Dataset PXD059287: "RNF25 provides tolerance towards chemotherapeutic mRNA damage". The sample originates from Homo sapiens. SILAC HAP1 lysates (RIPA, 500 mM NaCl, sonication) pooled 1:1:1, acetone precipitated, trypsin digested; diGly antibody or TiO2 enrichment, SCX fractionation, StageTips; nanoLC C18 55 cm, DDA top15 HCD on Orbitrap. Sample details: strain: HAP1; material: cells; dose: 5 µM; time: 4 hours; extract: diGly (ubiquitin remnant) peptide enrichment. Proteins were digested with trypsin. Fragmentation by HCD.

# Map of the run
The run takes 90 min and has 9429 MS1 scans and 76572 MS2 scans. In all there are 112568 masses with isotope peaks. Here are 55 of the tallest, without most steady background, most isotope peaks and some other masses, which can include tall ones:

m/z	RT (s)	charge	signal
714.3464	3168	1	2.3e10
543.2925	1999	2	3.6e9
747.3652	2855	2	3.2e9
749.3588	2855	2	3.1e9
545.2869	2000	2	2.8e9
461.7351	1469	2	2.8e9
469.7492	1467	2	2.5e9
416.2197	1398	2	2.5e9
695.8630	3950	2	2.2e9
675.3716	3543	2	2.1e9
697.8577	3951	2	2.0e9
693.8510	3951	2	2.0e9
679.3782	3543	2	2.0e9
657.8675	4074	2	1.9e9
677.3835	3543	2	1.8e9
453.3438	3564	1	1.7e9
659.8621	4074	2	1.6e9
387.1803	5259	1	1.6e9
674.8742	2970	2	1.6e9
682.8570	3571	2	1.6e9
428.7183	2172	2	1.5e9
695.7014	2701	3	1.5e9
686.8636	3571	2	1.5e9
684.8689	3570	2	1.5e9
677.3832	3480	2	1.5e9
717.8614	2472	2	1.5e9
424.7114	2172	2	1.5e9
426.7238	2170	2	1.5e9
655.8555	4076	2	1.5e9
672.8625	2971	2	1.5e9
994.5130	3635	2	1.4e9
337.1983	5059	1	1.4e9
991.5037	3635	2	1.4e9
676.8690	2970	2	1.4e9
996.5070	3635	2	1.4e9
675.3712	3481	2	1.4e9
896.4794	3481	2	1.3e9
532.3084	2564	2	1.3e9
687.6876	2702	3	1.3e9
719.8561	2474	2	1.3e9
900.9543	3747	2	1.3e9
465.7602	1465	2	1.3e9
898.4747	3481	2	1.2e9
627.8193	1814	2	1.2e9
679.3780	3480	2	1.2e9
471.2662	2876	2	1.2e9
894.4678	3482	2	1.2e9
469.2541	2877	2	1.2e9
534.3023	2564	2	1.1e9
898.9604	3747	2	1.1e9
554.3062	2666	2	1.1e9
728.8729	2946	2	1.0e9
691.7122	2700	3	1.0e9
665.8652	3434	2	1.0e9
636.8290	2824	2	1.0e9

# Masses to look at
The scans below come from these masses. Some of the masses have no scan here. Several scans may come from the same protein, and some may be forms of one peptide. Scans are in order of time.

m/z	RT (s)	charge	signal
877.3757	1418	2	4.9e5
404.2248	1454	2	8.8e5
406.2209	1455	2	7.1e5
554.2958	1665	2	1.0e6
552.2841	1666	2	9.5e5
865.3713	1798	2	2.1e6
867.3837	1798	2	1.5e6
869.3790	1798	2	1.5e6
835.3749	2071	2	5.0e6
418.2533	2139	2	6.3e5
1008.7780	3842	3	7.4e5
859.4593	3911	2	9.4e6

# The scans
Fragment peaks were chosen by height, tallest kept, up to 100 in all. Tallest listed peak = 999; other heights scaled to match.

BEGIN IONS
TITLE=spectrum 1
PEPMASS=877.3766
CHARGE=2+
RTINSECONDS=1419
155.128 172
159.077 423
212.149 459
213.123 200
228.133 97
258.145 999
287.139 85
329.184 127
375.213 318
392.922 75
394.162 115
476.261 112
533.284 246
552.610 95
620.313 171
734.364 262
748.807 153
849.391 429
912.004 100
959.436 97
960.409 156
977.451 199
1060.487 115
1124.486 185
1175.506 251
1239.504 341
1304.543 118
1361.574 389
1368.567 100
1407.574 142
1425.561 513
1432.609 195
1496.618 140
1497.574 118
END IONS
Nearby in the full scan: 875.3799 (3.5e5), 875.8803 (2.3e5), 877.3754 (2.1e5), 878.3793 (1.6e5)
Rank 1: TGVAGEDM[Oxidation]QDNSGTYGK[Label:13C(6)15N(2)] (firm, 99%)
From: Protein kinase C delta type (PRKCD, Q05655)
Peak labels:
155.128  y1 +K[Label:13C(6)15N(2)]
212.149  y2 +G
375.213  y3 +Y
476.261  y4 +T
533.284  y5 +G
620.313  y6 +S
734.364  y7 +N
849.391  y8 +D
977.451  y9 +Q
1124.486  y10 +M[Oxidation]
1239.504  y11 +D
1368.567  y12 +E
1425.561  y13 +G
1496.618  y14 +A
748.807  y14(2+)
159.077  b2 +TG
258.145  b3 +V
329.184  b4 +A
959.436  y9-H2O
960.409  y9-NH3
1060.487  y10-CH4SO
1175.506  y11-CH4SO
1361.574  y13-CH4SO
1407.574  y13-H2O
1432.609  y14-CH4SO
228.133  GVA internal

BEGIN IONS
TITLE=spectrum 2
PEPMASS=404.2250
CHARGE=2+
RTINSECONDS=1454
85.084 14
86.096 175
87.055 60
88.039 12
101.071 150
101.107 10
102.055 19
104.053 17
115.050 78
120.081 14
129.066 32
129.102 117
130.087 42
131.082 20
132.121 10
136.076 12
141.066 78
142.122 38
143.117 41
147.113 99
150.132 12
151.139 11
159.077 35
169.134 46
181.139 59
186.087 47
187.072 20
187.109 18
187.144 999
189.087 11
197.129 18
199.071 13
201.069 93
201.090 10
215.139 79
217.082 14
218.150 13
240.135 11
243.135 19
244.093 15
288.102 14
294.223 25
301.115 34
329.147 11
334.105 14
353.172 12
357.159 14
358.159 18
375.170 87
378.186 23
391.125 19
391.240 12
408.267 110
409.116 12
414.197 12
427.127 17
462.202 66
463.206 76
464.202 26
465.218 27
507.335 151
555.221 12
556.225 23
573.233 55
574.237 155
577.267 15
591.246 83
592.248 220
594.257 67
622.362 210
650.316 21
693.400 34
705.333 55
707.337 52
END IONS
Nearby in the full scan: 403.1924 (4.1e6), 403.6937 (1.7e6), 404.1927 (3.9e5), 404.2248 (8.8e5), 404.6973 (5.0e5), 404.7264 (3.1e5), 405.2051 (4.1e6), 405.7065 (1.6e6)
Rank 1: GGADVNIR[Label:13C(6)] (firm, 99%)
From: U1 small nuclear ribonucleoprotein 70 kDa (SNRNP70, P08621)
Peak labels:
181.139  y1 +R[Label:13C(6)]
294.223  y2 +I
408.267  y3 +N
507.335  y4 +V
622.362  y5 +D
693.400  y6 +A
115.050  b2 +GG
186.087  b3 +A
301.115  b4 +D
391.240  y3-NH3
87.055  a2
244.093  GAD internal
329.147  DVN internal
86.096  imm L/I
88.039  imm D

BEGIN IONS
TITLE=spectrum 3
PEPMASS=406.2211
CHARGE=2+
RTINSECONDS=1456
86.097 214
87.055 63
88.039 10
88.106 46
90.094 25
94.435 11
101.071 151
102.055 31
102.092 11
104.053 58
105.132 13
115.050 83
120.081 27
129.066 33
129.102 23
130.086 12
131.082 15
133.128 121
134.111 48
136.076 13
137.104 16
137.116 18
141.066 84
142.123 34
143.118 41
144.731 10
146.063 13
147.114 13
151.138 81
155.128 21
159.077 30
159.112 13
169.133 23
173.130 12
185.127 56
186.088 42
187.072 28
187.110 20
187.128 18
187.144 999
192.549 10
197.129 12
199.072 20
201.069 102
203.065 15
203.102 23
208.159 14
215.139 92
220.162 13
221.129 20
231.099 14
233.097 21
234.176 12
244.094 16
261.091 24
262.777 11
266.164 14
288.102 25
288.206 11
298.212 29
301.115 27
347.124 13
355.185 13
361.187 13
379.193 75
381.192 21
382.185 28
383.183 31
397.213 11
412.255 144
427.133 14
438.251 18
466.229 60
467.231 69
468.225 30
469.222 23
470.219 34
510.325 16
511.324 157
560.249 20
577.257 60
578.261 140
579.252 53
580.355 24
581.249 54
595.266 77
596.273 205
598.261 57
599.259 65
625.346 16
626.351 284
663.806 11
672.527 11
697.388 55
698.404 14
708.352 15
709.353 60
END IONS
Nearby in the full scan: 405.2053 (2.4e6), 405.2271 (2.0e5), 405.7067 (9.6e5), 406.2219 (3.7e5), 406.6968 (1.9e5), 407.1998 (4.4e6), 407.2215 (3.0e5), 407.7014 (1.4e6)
Compared with scan 2, this peptide measures about 3.99 Da heavier. The peaks in common include that scan's b2, b3 and b4. Shifted by that mass: that scan's y1 to 185.127, y2 to 298.212, y3 to 412.255, y4 to 511.324, y5 to 626.351.
Rank 1: GGADVNIR[Label:13C(6)15N(4)] (firm, 99%)
From: U1 small nuclear ribonucleoprotein 70 kDa (SNRNP70, P08621)
Peak labels:
185.127  y1 +R[Label:13C(6)15N(4)]
298.212  y2 +I
412.255  y3 +N
511.324  y4 +V
626.351  y5 +D
697.388  y6 +A
115.050  b2 +GG
186.088  b3 +A
301.115  b4 +D
87.055  a2
397.213  parent-H2O(2+)
244.094  GAD internal
86.097  imm L/I
88.039  imm D

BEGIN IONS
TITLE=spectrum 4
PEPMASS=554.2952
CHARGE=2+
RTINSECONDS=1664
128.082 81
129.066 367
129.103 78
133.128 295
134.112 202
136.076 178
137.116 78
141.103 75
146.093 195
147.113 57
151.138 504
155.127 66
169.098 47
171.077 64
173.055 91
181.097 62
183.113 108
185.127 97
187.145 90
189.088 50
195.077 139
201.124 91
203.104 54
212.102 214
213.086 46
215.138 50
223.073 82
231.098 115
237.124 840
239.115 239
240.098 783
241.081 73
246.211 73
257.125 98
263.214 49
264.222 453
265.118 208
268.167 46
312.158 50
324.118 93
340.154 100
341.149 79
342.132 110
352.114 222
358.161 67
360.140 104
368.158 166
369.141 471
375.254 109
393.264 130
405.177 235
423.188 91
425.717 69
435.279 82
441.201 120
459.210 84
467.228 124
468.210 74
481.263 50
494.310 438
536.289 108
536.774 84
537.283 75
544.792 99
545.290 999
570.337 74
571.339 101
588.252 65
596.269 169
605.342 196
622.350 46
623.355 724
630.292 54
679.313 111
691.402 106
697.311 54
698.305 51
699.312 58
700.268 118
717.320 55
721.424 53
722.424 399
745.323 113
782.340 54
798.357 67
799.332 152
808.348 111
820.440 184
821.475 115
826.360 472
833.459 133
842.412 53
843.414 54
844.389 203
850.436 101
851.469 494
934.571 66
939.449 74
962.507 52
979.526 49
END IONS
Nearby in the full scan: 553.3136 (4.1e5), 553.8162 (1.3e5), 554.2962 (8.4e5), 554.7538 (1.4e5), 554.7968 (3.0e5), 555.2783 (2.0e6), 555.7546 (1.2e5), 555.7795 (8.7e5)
Rank 1: QQEVETELK[Label:2H(4)] (firm, 99%)
From: U1 small nuclear ribonucleoprotein 70 kDa (SNRNP70, P08621)
Peak labels:
151.138  y1 +K[Label:2H(4)]
264.222  y2 +L
393.264  y3 +E
494.310  y4 +T
623.355  y5 +E
722.424  y6 +V
851.469  y7 +E
979.526  y8 +Q
257.125  b2 +QQ
133.128  y1-H2O
134.112  y1-NH3
246.211  y2-H2O
375.254  y3-H2O
605.342  y5-H2O
833.459  y7-H2O
962.507  y8-NH3
481.263  y8-H2O(2+)
239.115  b2-H2O
240.098  b2-NH3
368.158  b3-H2O
369.141  b3-NH3
467.228  b4-H2O
468.210  b4-NH3
596.269  b5-H2O
697.311  b6-H2O
698.305  b6-NH3
826.360  b7-H2O
939.449  b8-H2O
545.290  parent-H2O(2+)
203.104  ET-CO internal
213.086  ET-H2O internal
231.098  ET internal
342.132  ETE-H2O internal
358.161  EVE internal
360.140  ETE internal
459.210  EVET internal

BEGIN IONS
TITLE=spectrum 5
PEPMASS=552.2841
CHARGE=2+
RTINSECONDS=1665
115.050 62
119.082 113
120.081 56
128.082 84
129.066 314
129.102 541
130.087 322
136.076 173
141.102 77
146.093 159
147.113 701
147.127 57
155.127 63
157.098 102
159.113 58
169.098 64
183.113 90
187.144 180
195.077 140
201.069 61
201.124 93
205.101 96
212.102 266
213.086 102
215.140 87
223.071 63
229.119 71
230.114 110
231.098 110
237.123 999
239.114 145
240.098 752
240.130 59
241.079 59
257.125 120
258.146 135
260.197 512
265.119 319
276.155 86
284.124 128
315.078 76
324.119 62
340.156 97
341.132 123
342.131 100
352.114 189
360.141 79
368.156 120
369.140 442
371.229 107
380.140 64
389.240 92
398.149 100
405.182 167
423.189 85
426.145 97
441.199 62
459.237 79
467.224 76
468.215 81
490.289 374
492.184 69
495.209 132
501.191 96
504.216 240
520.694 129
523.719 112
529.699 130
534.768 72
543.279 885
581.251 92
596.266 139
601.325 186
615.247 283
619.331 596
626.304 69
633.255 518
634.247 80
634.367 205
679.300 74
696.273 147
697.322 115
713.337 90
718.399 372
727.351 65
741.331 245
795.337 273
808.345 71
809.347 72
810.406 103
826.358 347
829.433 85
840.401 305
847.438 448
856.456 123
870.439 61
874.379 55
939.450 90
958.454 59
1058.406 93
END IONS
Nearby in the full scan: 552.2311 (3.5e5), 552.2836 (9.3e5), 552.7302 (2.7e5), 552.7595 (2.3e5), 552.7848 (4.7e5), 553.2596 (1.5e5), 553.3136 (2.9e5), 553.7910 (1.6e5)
Compared with scan 4, this peptide measures about 4.02 Da lighter. Shared peaks include scan 4's b2. Moved by the same mass: that scan's y1 to 147.113, y2 to 260.197, y3 to 389.240, y4 to 490.289, y5 to 619.331.
Rank 1: QQEVETELK (firm, 99%)
From: U1 small nuclear ribonucleoprotein 70 kDa (SNRNP70, P08621)
Peak labels:
147.113  y1 +K
260.197  y2 +L
389.240  y3 +E
490.289  y4 +T
619.331  y5 +E
718.399  y6 +V
847.438  y7 +E
257.125  b2 +QQ
129.102  y1-H2O
130.087  y1-NH3
371.229  y3-H2O
601.325  y5-H2O
829.433  y7-H2O
239.114  b2-H2O
240.098  b2-NH3
368.156  b3-H2O
369.140  b3-NH3
467.224  b4-H2O
468.215  b4-NH3
596.266  b5-H2O
697.322  b6-H2O
826.358  b7-H2O
939.450  b8-H2O
543.279  parent-H2O(2+)
201.124  EV-CO internal
213.086  ET-H2O internal
229.119  EV internal
231.098  ET internal
342.131  ETE-H2O internal
360.141  ETE internal

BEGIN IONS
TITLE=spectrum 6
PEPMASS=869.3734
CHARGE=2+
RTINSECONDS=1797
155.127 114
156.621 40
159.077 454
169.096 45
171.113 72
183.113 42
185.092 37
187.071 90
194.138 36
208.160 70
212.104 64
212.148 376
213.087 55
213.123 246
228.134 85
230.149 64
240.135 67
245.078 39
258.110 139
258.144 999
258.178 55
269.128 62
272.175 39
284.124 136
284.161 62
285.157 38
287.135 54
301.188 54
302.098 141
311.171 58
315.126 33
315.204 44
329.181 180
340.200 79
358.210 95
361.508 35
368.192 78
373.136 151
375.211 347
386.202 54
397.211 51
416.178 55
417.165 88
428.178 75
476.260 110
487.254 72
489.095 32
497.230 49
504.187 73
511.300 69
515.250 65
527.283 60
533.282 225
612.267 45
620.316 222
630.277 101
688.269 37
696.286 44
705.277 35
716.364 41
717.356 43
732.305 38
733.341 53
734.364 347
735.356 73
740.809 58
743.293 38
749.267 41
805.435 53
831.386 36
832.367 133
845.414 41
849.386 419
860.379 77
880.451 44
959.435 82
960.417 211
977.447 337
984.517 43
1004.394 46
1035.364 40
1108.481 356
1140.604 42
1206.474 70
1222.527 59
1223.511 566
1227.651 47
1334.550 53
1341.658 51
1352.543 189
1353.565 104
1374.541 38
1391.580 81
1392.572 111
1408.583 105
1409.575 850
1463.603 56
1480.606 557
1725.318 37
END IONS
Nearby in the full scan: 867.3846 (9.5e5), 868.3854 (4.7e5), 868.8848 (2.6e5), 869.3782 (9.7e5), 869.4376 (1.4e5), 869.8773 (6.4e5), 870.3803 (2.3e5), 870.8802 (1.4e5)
Against scan 1, the neutral mass is about 16.01 Da lighter. The peaks in common include that scan's y2, y3, y4, y5, y6, y7, y8 and y9. Shifted by that mass: that scan's y10 to 1108.481, y11 to 1223.511, y12 to 1352.543, y13 to 1409.575, y14 to 1480.606.
Rank 1: TGVAGEDMQDNSGTYGK[Label:13C(6)15N(2)] (firm, 99%)
From: Protein kinase C delta type (PRKCD, Q05655)
Peak labels:
155.127  y1 +K[Label:13C(6)15N(2)]
212.148  y2 +G
375.211  y3 +Y
476.260  y4 +T
533.282  y5 +G
620.316  y6 +S
734.364  y7 +N
849.386  y8 +D
977.447  y9 +Q
1108.481  y10 +M
1223.511  y11 +D
612.267  y11(2+)
1352.543  y12 +E
1409.575  y13 +G
1480.606  y14 +A
740.809  y14(2+)
159.077  b2 +TG
258.144  b3 +V
329.181  b4 +A
386.202  b5 +G
515.250  b6 +E
630.277  b7 +D
1004.394  b10 +MQD
194.138  y2-H2O
831.386  y8-H2O
832.367  y8-NH3
959.435  y9-H2O
960.417  y9-NH3
1206.474  y11-NH3
1334.550  y12-H2O
1391.580  y13-H2O
696.286  y13-H2O(2+)
1463.603  y14-NH3
732.305  y14-NH3(2+)
240.135  b3-H2O
311.171  b4-H2O
368.192  b5-H2O
497.230  b6-H2O
743.293  b8-H2O
230.149  a3
301.188  a4
358.210  a5
487.254  a6
860.379  parent-H2O(2+)
171.113  VA internal
187.071  GE internal
228.134  GVA internal
245.078  ED internal
258.110  AGE internal
285.157  GVAG internal
302.098  GED internal
373.136  AGED internal
1392.572  y13-H2O+i

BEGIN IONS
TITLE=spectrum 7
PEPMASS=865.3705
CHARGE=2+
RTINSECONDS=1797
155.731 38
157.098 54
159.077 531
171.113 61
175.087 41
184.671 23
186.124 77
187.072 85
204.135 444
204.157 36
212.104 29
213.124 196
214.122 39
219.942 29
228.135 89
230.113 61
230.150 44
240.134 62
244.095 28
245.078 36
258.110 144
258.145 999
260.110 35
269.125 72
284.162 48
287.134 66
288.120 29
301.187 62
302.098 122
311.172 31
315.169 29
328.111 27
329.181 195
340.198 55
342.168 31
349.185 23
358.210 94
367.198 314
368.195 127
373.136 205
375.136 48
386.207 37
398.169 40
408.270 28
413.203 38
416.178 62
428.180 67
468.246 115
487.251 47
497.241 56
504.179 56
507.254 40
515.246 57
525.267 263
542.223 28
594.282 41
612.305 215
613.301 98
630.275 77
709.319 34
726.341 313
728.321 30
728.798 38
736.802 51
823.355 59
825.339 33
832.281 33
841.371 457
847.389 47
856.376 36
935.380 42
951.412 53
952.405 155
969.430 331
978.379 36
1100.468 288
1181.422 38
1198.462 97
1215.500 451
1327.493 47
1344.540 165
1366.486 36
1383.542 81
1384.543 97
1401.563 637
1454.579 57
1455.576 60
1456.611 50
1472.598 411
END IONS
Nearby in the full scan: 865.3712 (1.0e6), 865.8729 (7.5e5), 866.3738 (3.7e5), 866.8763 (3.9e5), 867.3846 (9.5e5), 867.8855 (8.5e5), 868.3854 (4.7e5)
Against scan 6, this peptide measures about 8.01 Da lighter. Shared peaks include scan 6's b2, b3, b4, b5, b6 and b7. Moved by the same mass: that scan's y3 to 367.198, y4 to 468.246, y5 to 525.267, y6 to 612.305, y7 to 726.341.
Rank 1: TGVAGEDMQDNSGTYGK (firm, 99%)
From: Protein kinase C delta type (PRKCD, Q05655)
Peak labels:
204.135  y2 +GK
367.198  y3 +Y
468.246  y4 +T
525.267  y5 +G
612.305  y6 +S
726.341  y7 +N
841.371  y8 +D
969.430  y9 +Q
1100.468  y10 +M
1215.500  y11 +D
1344.540  y12 +E
1401.563  y13 +G
1472.598  y14 +A
736.802  y14(2+)
159.077  b2 +TG
258.145  b3 +V
329.181  b4 +A
386.207  b5 +G
515.246  b6 +E
630.275  b7 +D
186.124  y2-H2O
349.185  y3-H2O
507.254  y5-H2O
709.319  y7-NH3
823.355  y8-H2O
951.412  y9-H2O
952.405  y9-NH3
542.223  y10-NH3(2+)
1198.462  y11-NH3
1383.542  y13-H2O
1384.543  y13-NH3
1454.579  y14-H2O
1455.576  y14-NH3
240.134  b3-H2O
311.172  b4-H2O
368.195  b5-H2O
497.241  b6-H2O
230.150  a3
301.187  a4
358.210  a5
487.251  a6
157.098  GV internal
171.113  VA internal
187.072  GE internal
228.135  GVA internal
244.095  QD internal
245.078  ED internal
258.110  AGE internal
302.098  GED internal
373.136  AGED internal
375.136  DMQ internal
504.179  EDMQ internal

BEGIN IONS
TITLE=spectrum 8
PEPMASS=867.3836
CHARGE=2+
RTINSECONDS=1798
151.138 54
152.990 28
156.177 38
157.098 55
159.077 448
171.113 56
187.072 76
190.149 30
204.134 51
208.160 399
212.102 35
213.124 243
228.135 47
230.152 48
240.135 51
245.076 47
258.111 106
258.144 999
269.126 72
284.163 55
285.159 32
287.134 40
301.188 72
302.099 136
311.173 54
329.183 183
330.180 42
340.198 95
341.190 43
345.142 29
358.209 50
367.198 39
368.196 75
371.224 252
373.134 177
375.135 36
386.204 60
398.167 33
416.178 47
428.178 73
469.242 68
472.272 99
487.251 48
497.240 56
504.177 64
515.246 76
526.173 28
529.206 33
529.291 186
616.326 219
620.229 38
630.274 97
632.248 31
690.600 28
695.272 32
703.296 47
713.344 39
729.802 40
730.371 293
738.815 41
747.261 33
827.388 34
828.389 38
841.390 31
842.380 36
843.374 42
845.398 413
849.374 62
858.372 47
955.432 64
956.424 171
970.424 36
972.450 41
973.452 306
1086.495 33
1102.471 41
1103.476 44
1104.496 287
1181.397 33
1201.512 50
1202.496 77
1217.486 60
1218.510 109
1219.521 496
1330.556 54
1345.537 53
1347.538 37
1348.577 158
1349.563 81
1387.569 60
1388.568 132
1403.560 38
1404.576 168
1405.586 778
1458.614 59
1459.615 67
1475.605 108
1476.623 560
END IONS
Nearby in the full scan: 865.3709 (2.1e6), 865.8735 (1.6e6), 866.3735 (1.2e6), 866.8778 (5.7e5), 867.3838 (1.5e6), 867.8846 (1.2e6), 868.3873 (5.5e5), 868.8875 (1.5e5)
Relative to scan 7, the neutral mass is about 4.03 Da heavier. Recurring here: that scan's b2, b3, b4, b5, b6 and b7. Shifted by that mass: that scan's y2 to 208.160, y3 to 371.224, y4 to 472.272, y5 to 529.291, y6 to 616.326.
Rank 1: TGVAGEDMQDNSGTYGK[Label:2H(4)] (firm, 99%)
From: Protein kinase C delta type (PRKCD, Q05655)
Peak labels:
151.138  y1 +K[Label:2H(4)]
208.160  y2 +G
371.224  y3 +Y
472.272  y4 +T
529.291  y5 +G
616.326  y6 +S
730.371  y7 +N
845.398  y8 +D
973.452  y9 +Q
1104.496  y10 +M
1219.521  y11 +D
1348.577  y12 +E
1405.586  y13 +G
703.296  y13(2+)
1476.623  y14 +A
738.815  y14(2+)
159.077  b2 +TG
258.144  b3 +V
329.183  b4 +A
386.204  b5 +G
515.246  b6 +E
630.274  b7 +D
190.149  y2-H2O
713.344  y7-NH3
827.388  y8-H2O
956.424  y9-NH3
1086.495  y10-H2O
1201.512  y11-H2O
1202.496  y11-NH3
1330.556  y12-H2O
1387.569  y13-H2O
1388.568  y13-NH3
1458.614  y14-H2O
729.802  y14-H2O(2+)
240.135  b3-H2O
311.173  b4-H2O
368.196  b5-H2O
497.240  b6-H2O
1345.537  b14-H2O
230.152  a3
301.188  a4
358.209  a5
487.251  a6
858.372  parent-H2O(2+)
157.098  GV internal
171.113  VA internal
187.072  GE internal
228.135  GVA internal
245.076  ED internal
258.111  AGE internal
285.159  GVAG internal
302.099  GED internal
373.134  AGED internal
375.135  DMQ internal
504.177  EDMQ internal
1459.615  y14-H2O+i

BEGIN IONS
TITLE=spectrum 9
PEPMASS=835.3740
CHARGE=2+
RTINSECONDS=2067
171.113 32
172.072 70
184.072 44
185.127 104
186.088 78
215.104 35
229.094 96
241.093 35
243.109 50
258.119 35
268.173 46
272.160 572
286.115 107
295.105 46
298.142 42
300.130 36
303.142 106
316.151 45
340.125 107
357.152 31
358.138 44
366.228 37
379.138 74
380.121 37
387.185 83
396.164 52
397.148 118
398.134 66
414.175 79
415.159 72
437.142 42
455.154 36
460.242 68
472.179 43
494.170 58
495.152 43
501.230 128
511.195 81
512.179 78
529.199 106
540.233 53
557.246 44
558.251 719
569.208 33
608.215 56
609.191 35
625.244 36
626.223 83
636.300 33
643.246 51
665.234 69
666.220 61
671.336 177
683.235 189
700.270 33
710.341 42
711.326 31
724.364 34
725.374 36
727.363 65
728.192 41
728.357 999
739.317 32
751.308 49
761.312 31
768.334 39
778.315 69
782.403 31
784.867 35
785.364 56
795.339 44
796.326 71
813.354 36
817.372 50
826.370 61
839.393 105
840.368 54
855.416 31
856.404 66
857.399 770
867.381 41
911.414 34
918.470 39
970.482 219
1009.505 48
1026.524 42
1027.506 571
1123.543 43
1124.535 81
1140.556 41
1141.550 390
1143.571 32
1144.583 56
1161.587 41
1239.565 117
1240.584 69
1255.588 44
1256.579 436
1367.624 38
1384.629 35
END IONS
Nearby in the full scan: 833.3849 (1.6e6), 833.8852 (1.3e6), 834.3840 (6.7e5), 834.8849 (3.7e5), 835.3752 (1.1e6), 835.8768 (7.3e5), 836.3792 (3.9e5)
Rank 1: GGGGGQDNGLEGLGNDSR[Label:13C(6)15N(4)] (firm, 99%)
From: U1 small nuclear ribonucleoprotein 70 kDa (SNRNP70, P08621)
Peak labels:
185.127  y1 +R[Label:13C(6)15N(4)]
272.160  y2 +S
387.185  y3 +D
501.230  y4 +N
558.251  y5 +G
671.336  y6 +L
728.357  y7 +G
857.399  y8 +E
970.482  y9 +L
1027.506  y10 +G
1141.550  y11 +N
1256.579  y12 +D
1384.629  y13 +Q
172.072  b3 +GGG
229.094  b4 +G
286.115  b5 +G
414.175  b6 +Q
529.199  b7 +D
643.246  b8 +N
700.270  b9 +G
813.354  b10 +L
710.341  y7-H2O
711.326  y7-NH3
839.393  y8-H2O
840.368  y8-NH3
1009.505  y10-H2O
1123.543  y11-H2O
1124.535  y11-NH3
1367.624  y13-NH3
396.164  b6-H2O
397.148  b6-NH3
511.195  b7-H2O
512.179  b7-NH3
626.223  b8-NH3
683.235  b9-NH3
795.339  b10-H2O
796.326  b10-NH3
258.119  a5
826.370  parent-H2O(2+)
171.113  GL internal
186.088  GQ internal
243.109  GGQ internal
300.130  GGGQ internal
358.138  QDN internal
415.159  GQDN internal

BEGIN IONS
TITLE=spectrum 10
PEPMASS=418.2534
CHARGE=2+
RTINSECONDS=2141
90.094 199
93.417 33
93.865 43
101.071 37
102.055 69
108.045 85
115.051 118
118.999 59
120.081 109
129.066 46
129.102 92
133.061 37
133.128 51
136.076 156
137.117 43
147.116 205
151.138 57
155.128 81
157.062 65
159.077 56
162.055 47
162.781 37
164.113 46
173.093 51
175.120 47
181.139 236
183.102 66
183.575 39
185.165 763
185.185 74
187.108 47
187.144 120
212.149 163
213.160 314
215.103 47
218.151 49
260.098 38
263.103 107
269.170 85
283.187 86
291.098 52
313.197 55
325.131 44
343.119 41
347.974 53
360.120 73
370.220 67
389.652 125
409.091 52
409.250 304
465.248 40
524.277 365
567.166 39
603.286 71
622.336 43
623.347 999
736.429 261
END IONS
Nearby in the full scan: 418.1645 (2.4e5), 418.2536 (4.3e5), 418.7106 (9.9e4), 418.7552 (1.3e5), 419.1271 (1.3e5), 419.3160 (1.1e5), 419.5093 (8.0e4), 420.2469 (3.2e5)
Rank 1: VLVDVER[Label:13C(6)] (firm, 99%)
From: U1 small nuclear ribonucleoprotein 70 kDa (SNRNP70, P08621)
Peak labels:
181.139  y1 +R[Label:13C(6)]
409.250  y3 +VE
524.277  y4 +D
623.347  y5 +V
736.429  y6 +L
213.160  b2 +VL
164.113  y1-NH3
185.165  a2
187.108  VD-CO internal
215.103  VD internal
102.055  imm E

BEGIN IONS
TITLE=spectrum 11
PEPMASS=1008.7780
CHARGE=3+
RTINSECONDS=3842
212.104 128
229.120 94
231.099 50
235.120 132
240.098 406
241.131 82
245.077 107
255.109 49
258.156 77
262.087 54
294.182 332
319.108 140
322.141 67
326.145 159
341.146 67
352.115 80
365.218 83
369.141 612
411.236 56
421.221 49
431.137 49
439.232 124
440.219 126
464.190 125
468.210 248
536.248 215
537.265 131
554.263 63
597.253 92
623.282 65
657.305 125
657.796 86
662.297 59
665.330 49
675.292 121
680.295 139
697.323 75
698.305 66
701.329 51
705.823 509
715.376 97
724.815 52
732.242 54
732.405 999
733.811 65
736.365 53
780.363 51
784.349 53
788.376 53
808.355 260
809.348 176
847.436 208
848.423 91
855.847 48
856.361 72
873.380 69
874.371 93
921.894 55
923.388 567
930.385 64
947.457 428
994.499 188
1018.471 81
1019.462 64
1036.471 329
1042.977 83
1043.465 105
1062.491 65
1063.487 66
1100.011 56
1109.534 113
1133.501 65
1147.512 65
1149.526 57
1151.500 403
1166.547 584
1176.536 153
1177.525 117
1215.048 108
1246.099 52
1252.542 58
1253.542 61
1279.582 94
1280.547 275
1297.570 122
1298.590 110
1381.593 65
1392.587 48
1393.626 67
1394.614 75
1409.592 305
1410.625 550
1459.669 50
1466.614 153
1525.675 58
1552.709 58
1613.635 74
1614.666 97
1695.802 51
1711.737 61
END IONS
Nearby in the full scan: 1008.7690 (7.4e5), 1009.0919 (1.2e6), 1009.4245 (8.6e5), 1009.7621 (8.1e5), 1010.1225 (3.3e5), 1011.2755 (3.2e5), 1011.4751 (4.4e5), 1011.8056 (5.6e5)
Rank 1: [Gln->pyro-Glu]-QQEVETELK[GG]MWDPHNDPNAQGDAFK (good, 90%)
From: U1 small nuclear ribonucleoprotein 70 kDa (SNRNP70, P08621)
Peak labels:
294.182  y2 +FK
365.218  y3 +A
537.265  y5 +GD
665.330  y6 +Q
736.365  y7 +A
947.457  y9 +PN
1062.491  y10 +D
1176.536  y11 +N
1410.625  y13 +PH
705.823  y13(2+)
1525.675  y14 +D
856.361  y15(2+) +W
921.894  y16(2+) +M
1042.977  y17(2+) +K[GG]
240.098  b2 +[Gln->pyro-Glu]-QQ
369.141  b3 +E
468.210  b4 +V
597.253  b5 +E
698.305  b6 +T
657.305  b10(2+)
1711.737  b13 +WDP
1393.626  y13-NH3
697.323  y13-NH3(2+)
352.115  b3-NH3
680.295  b6-H2O
923.388  b8-NH3
212.104  a2
341.146  a3
464.190  DPHN internal
675.292  K[GG]MWD internal
1063.487  y10+i
Further peaks fit a co-eluting peptide: TRYDSGQDLDEEGM[Oxidation]NMGDFDPNNIFK/3 at m/z 1008.76, with b2 258.156, b3 421.221, b4 536.248, b5 623.282, y6 732.405, b7 808.355, y7 847.436, y8 994.499, b9 1036.471, y9 1109.534, b10 1151.500, y10 1166.547, b11 1280.547, b12 1409.592, b13 1466.614, b14 1613.635

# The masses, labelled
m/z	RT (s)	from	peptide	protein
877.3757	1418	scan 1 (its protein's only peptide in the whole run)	TGVAGEDM[Oxidation]QDNSGTYGK[Label:13C(6)15N(2)]	PRKCD (rests on one peptide)
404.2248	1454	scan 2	GGADVNIR[Label:13C(6)]	SNRNP70
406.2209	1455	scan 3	GGADVNIR[Label:13C(6)15N(4)]	SNRNP70
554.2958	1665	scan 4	QQEVETELK[Label:2H(4)]	SNRNP70
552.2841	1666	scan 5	QQEVETELK	SNRNP70
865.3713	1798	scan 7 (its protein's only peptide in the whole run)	TGVAGEDMQDNSGTYGK	PRKCD (rests on one peptide)
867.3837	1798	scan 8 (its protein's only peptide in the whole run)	TGVAGEDMQDNSGTYGK[Label:2H(4)]	PRKCD (rests on one peptide)
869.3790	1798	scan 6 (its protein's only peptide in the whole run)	TGVAGEDMQDNSGTYGK[Label:13C(6)15N(2)]	PRKCD (rests on one peptide)
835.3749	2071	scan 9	GGGGGQDNGLEGLGNDSR[Label:13C(6)15N(4)]	SNRNP70
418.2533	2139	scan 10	VLVDVER[Label:13C(6)]	SNRNP70
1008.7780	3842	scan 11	[Gln->pyro-Glu]-QQEVETELK[GG]MWDPHNDPNAQGDAFK	SNRNP70
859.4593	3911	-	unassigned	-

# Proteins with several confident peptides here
- Scans 2, 3, 4, 5, 9, 10 and 11: 5 peptides of U1 small nuclear ribonucleoprotein 70 kDa (SNRNP70, P08621). These scans cover residues 79-103, 174-180, 202-209 and 394-411 of its 437 residues.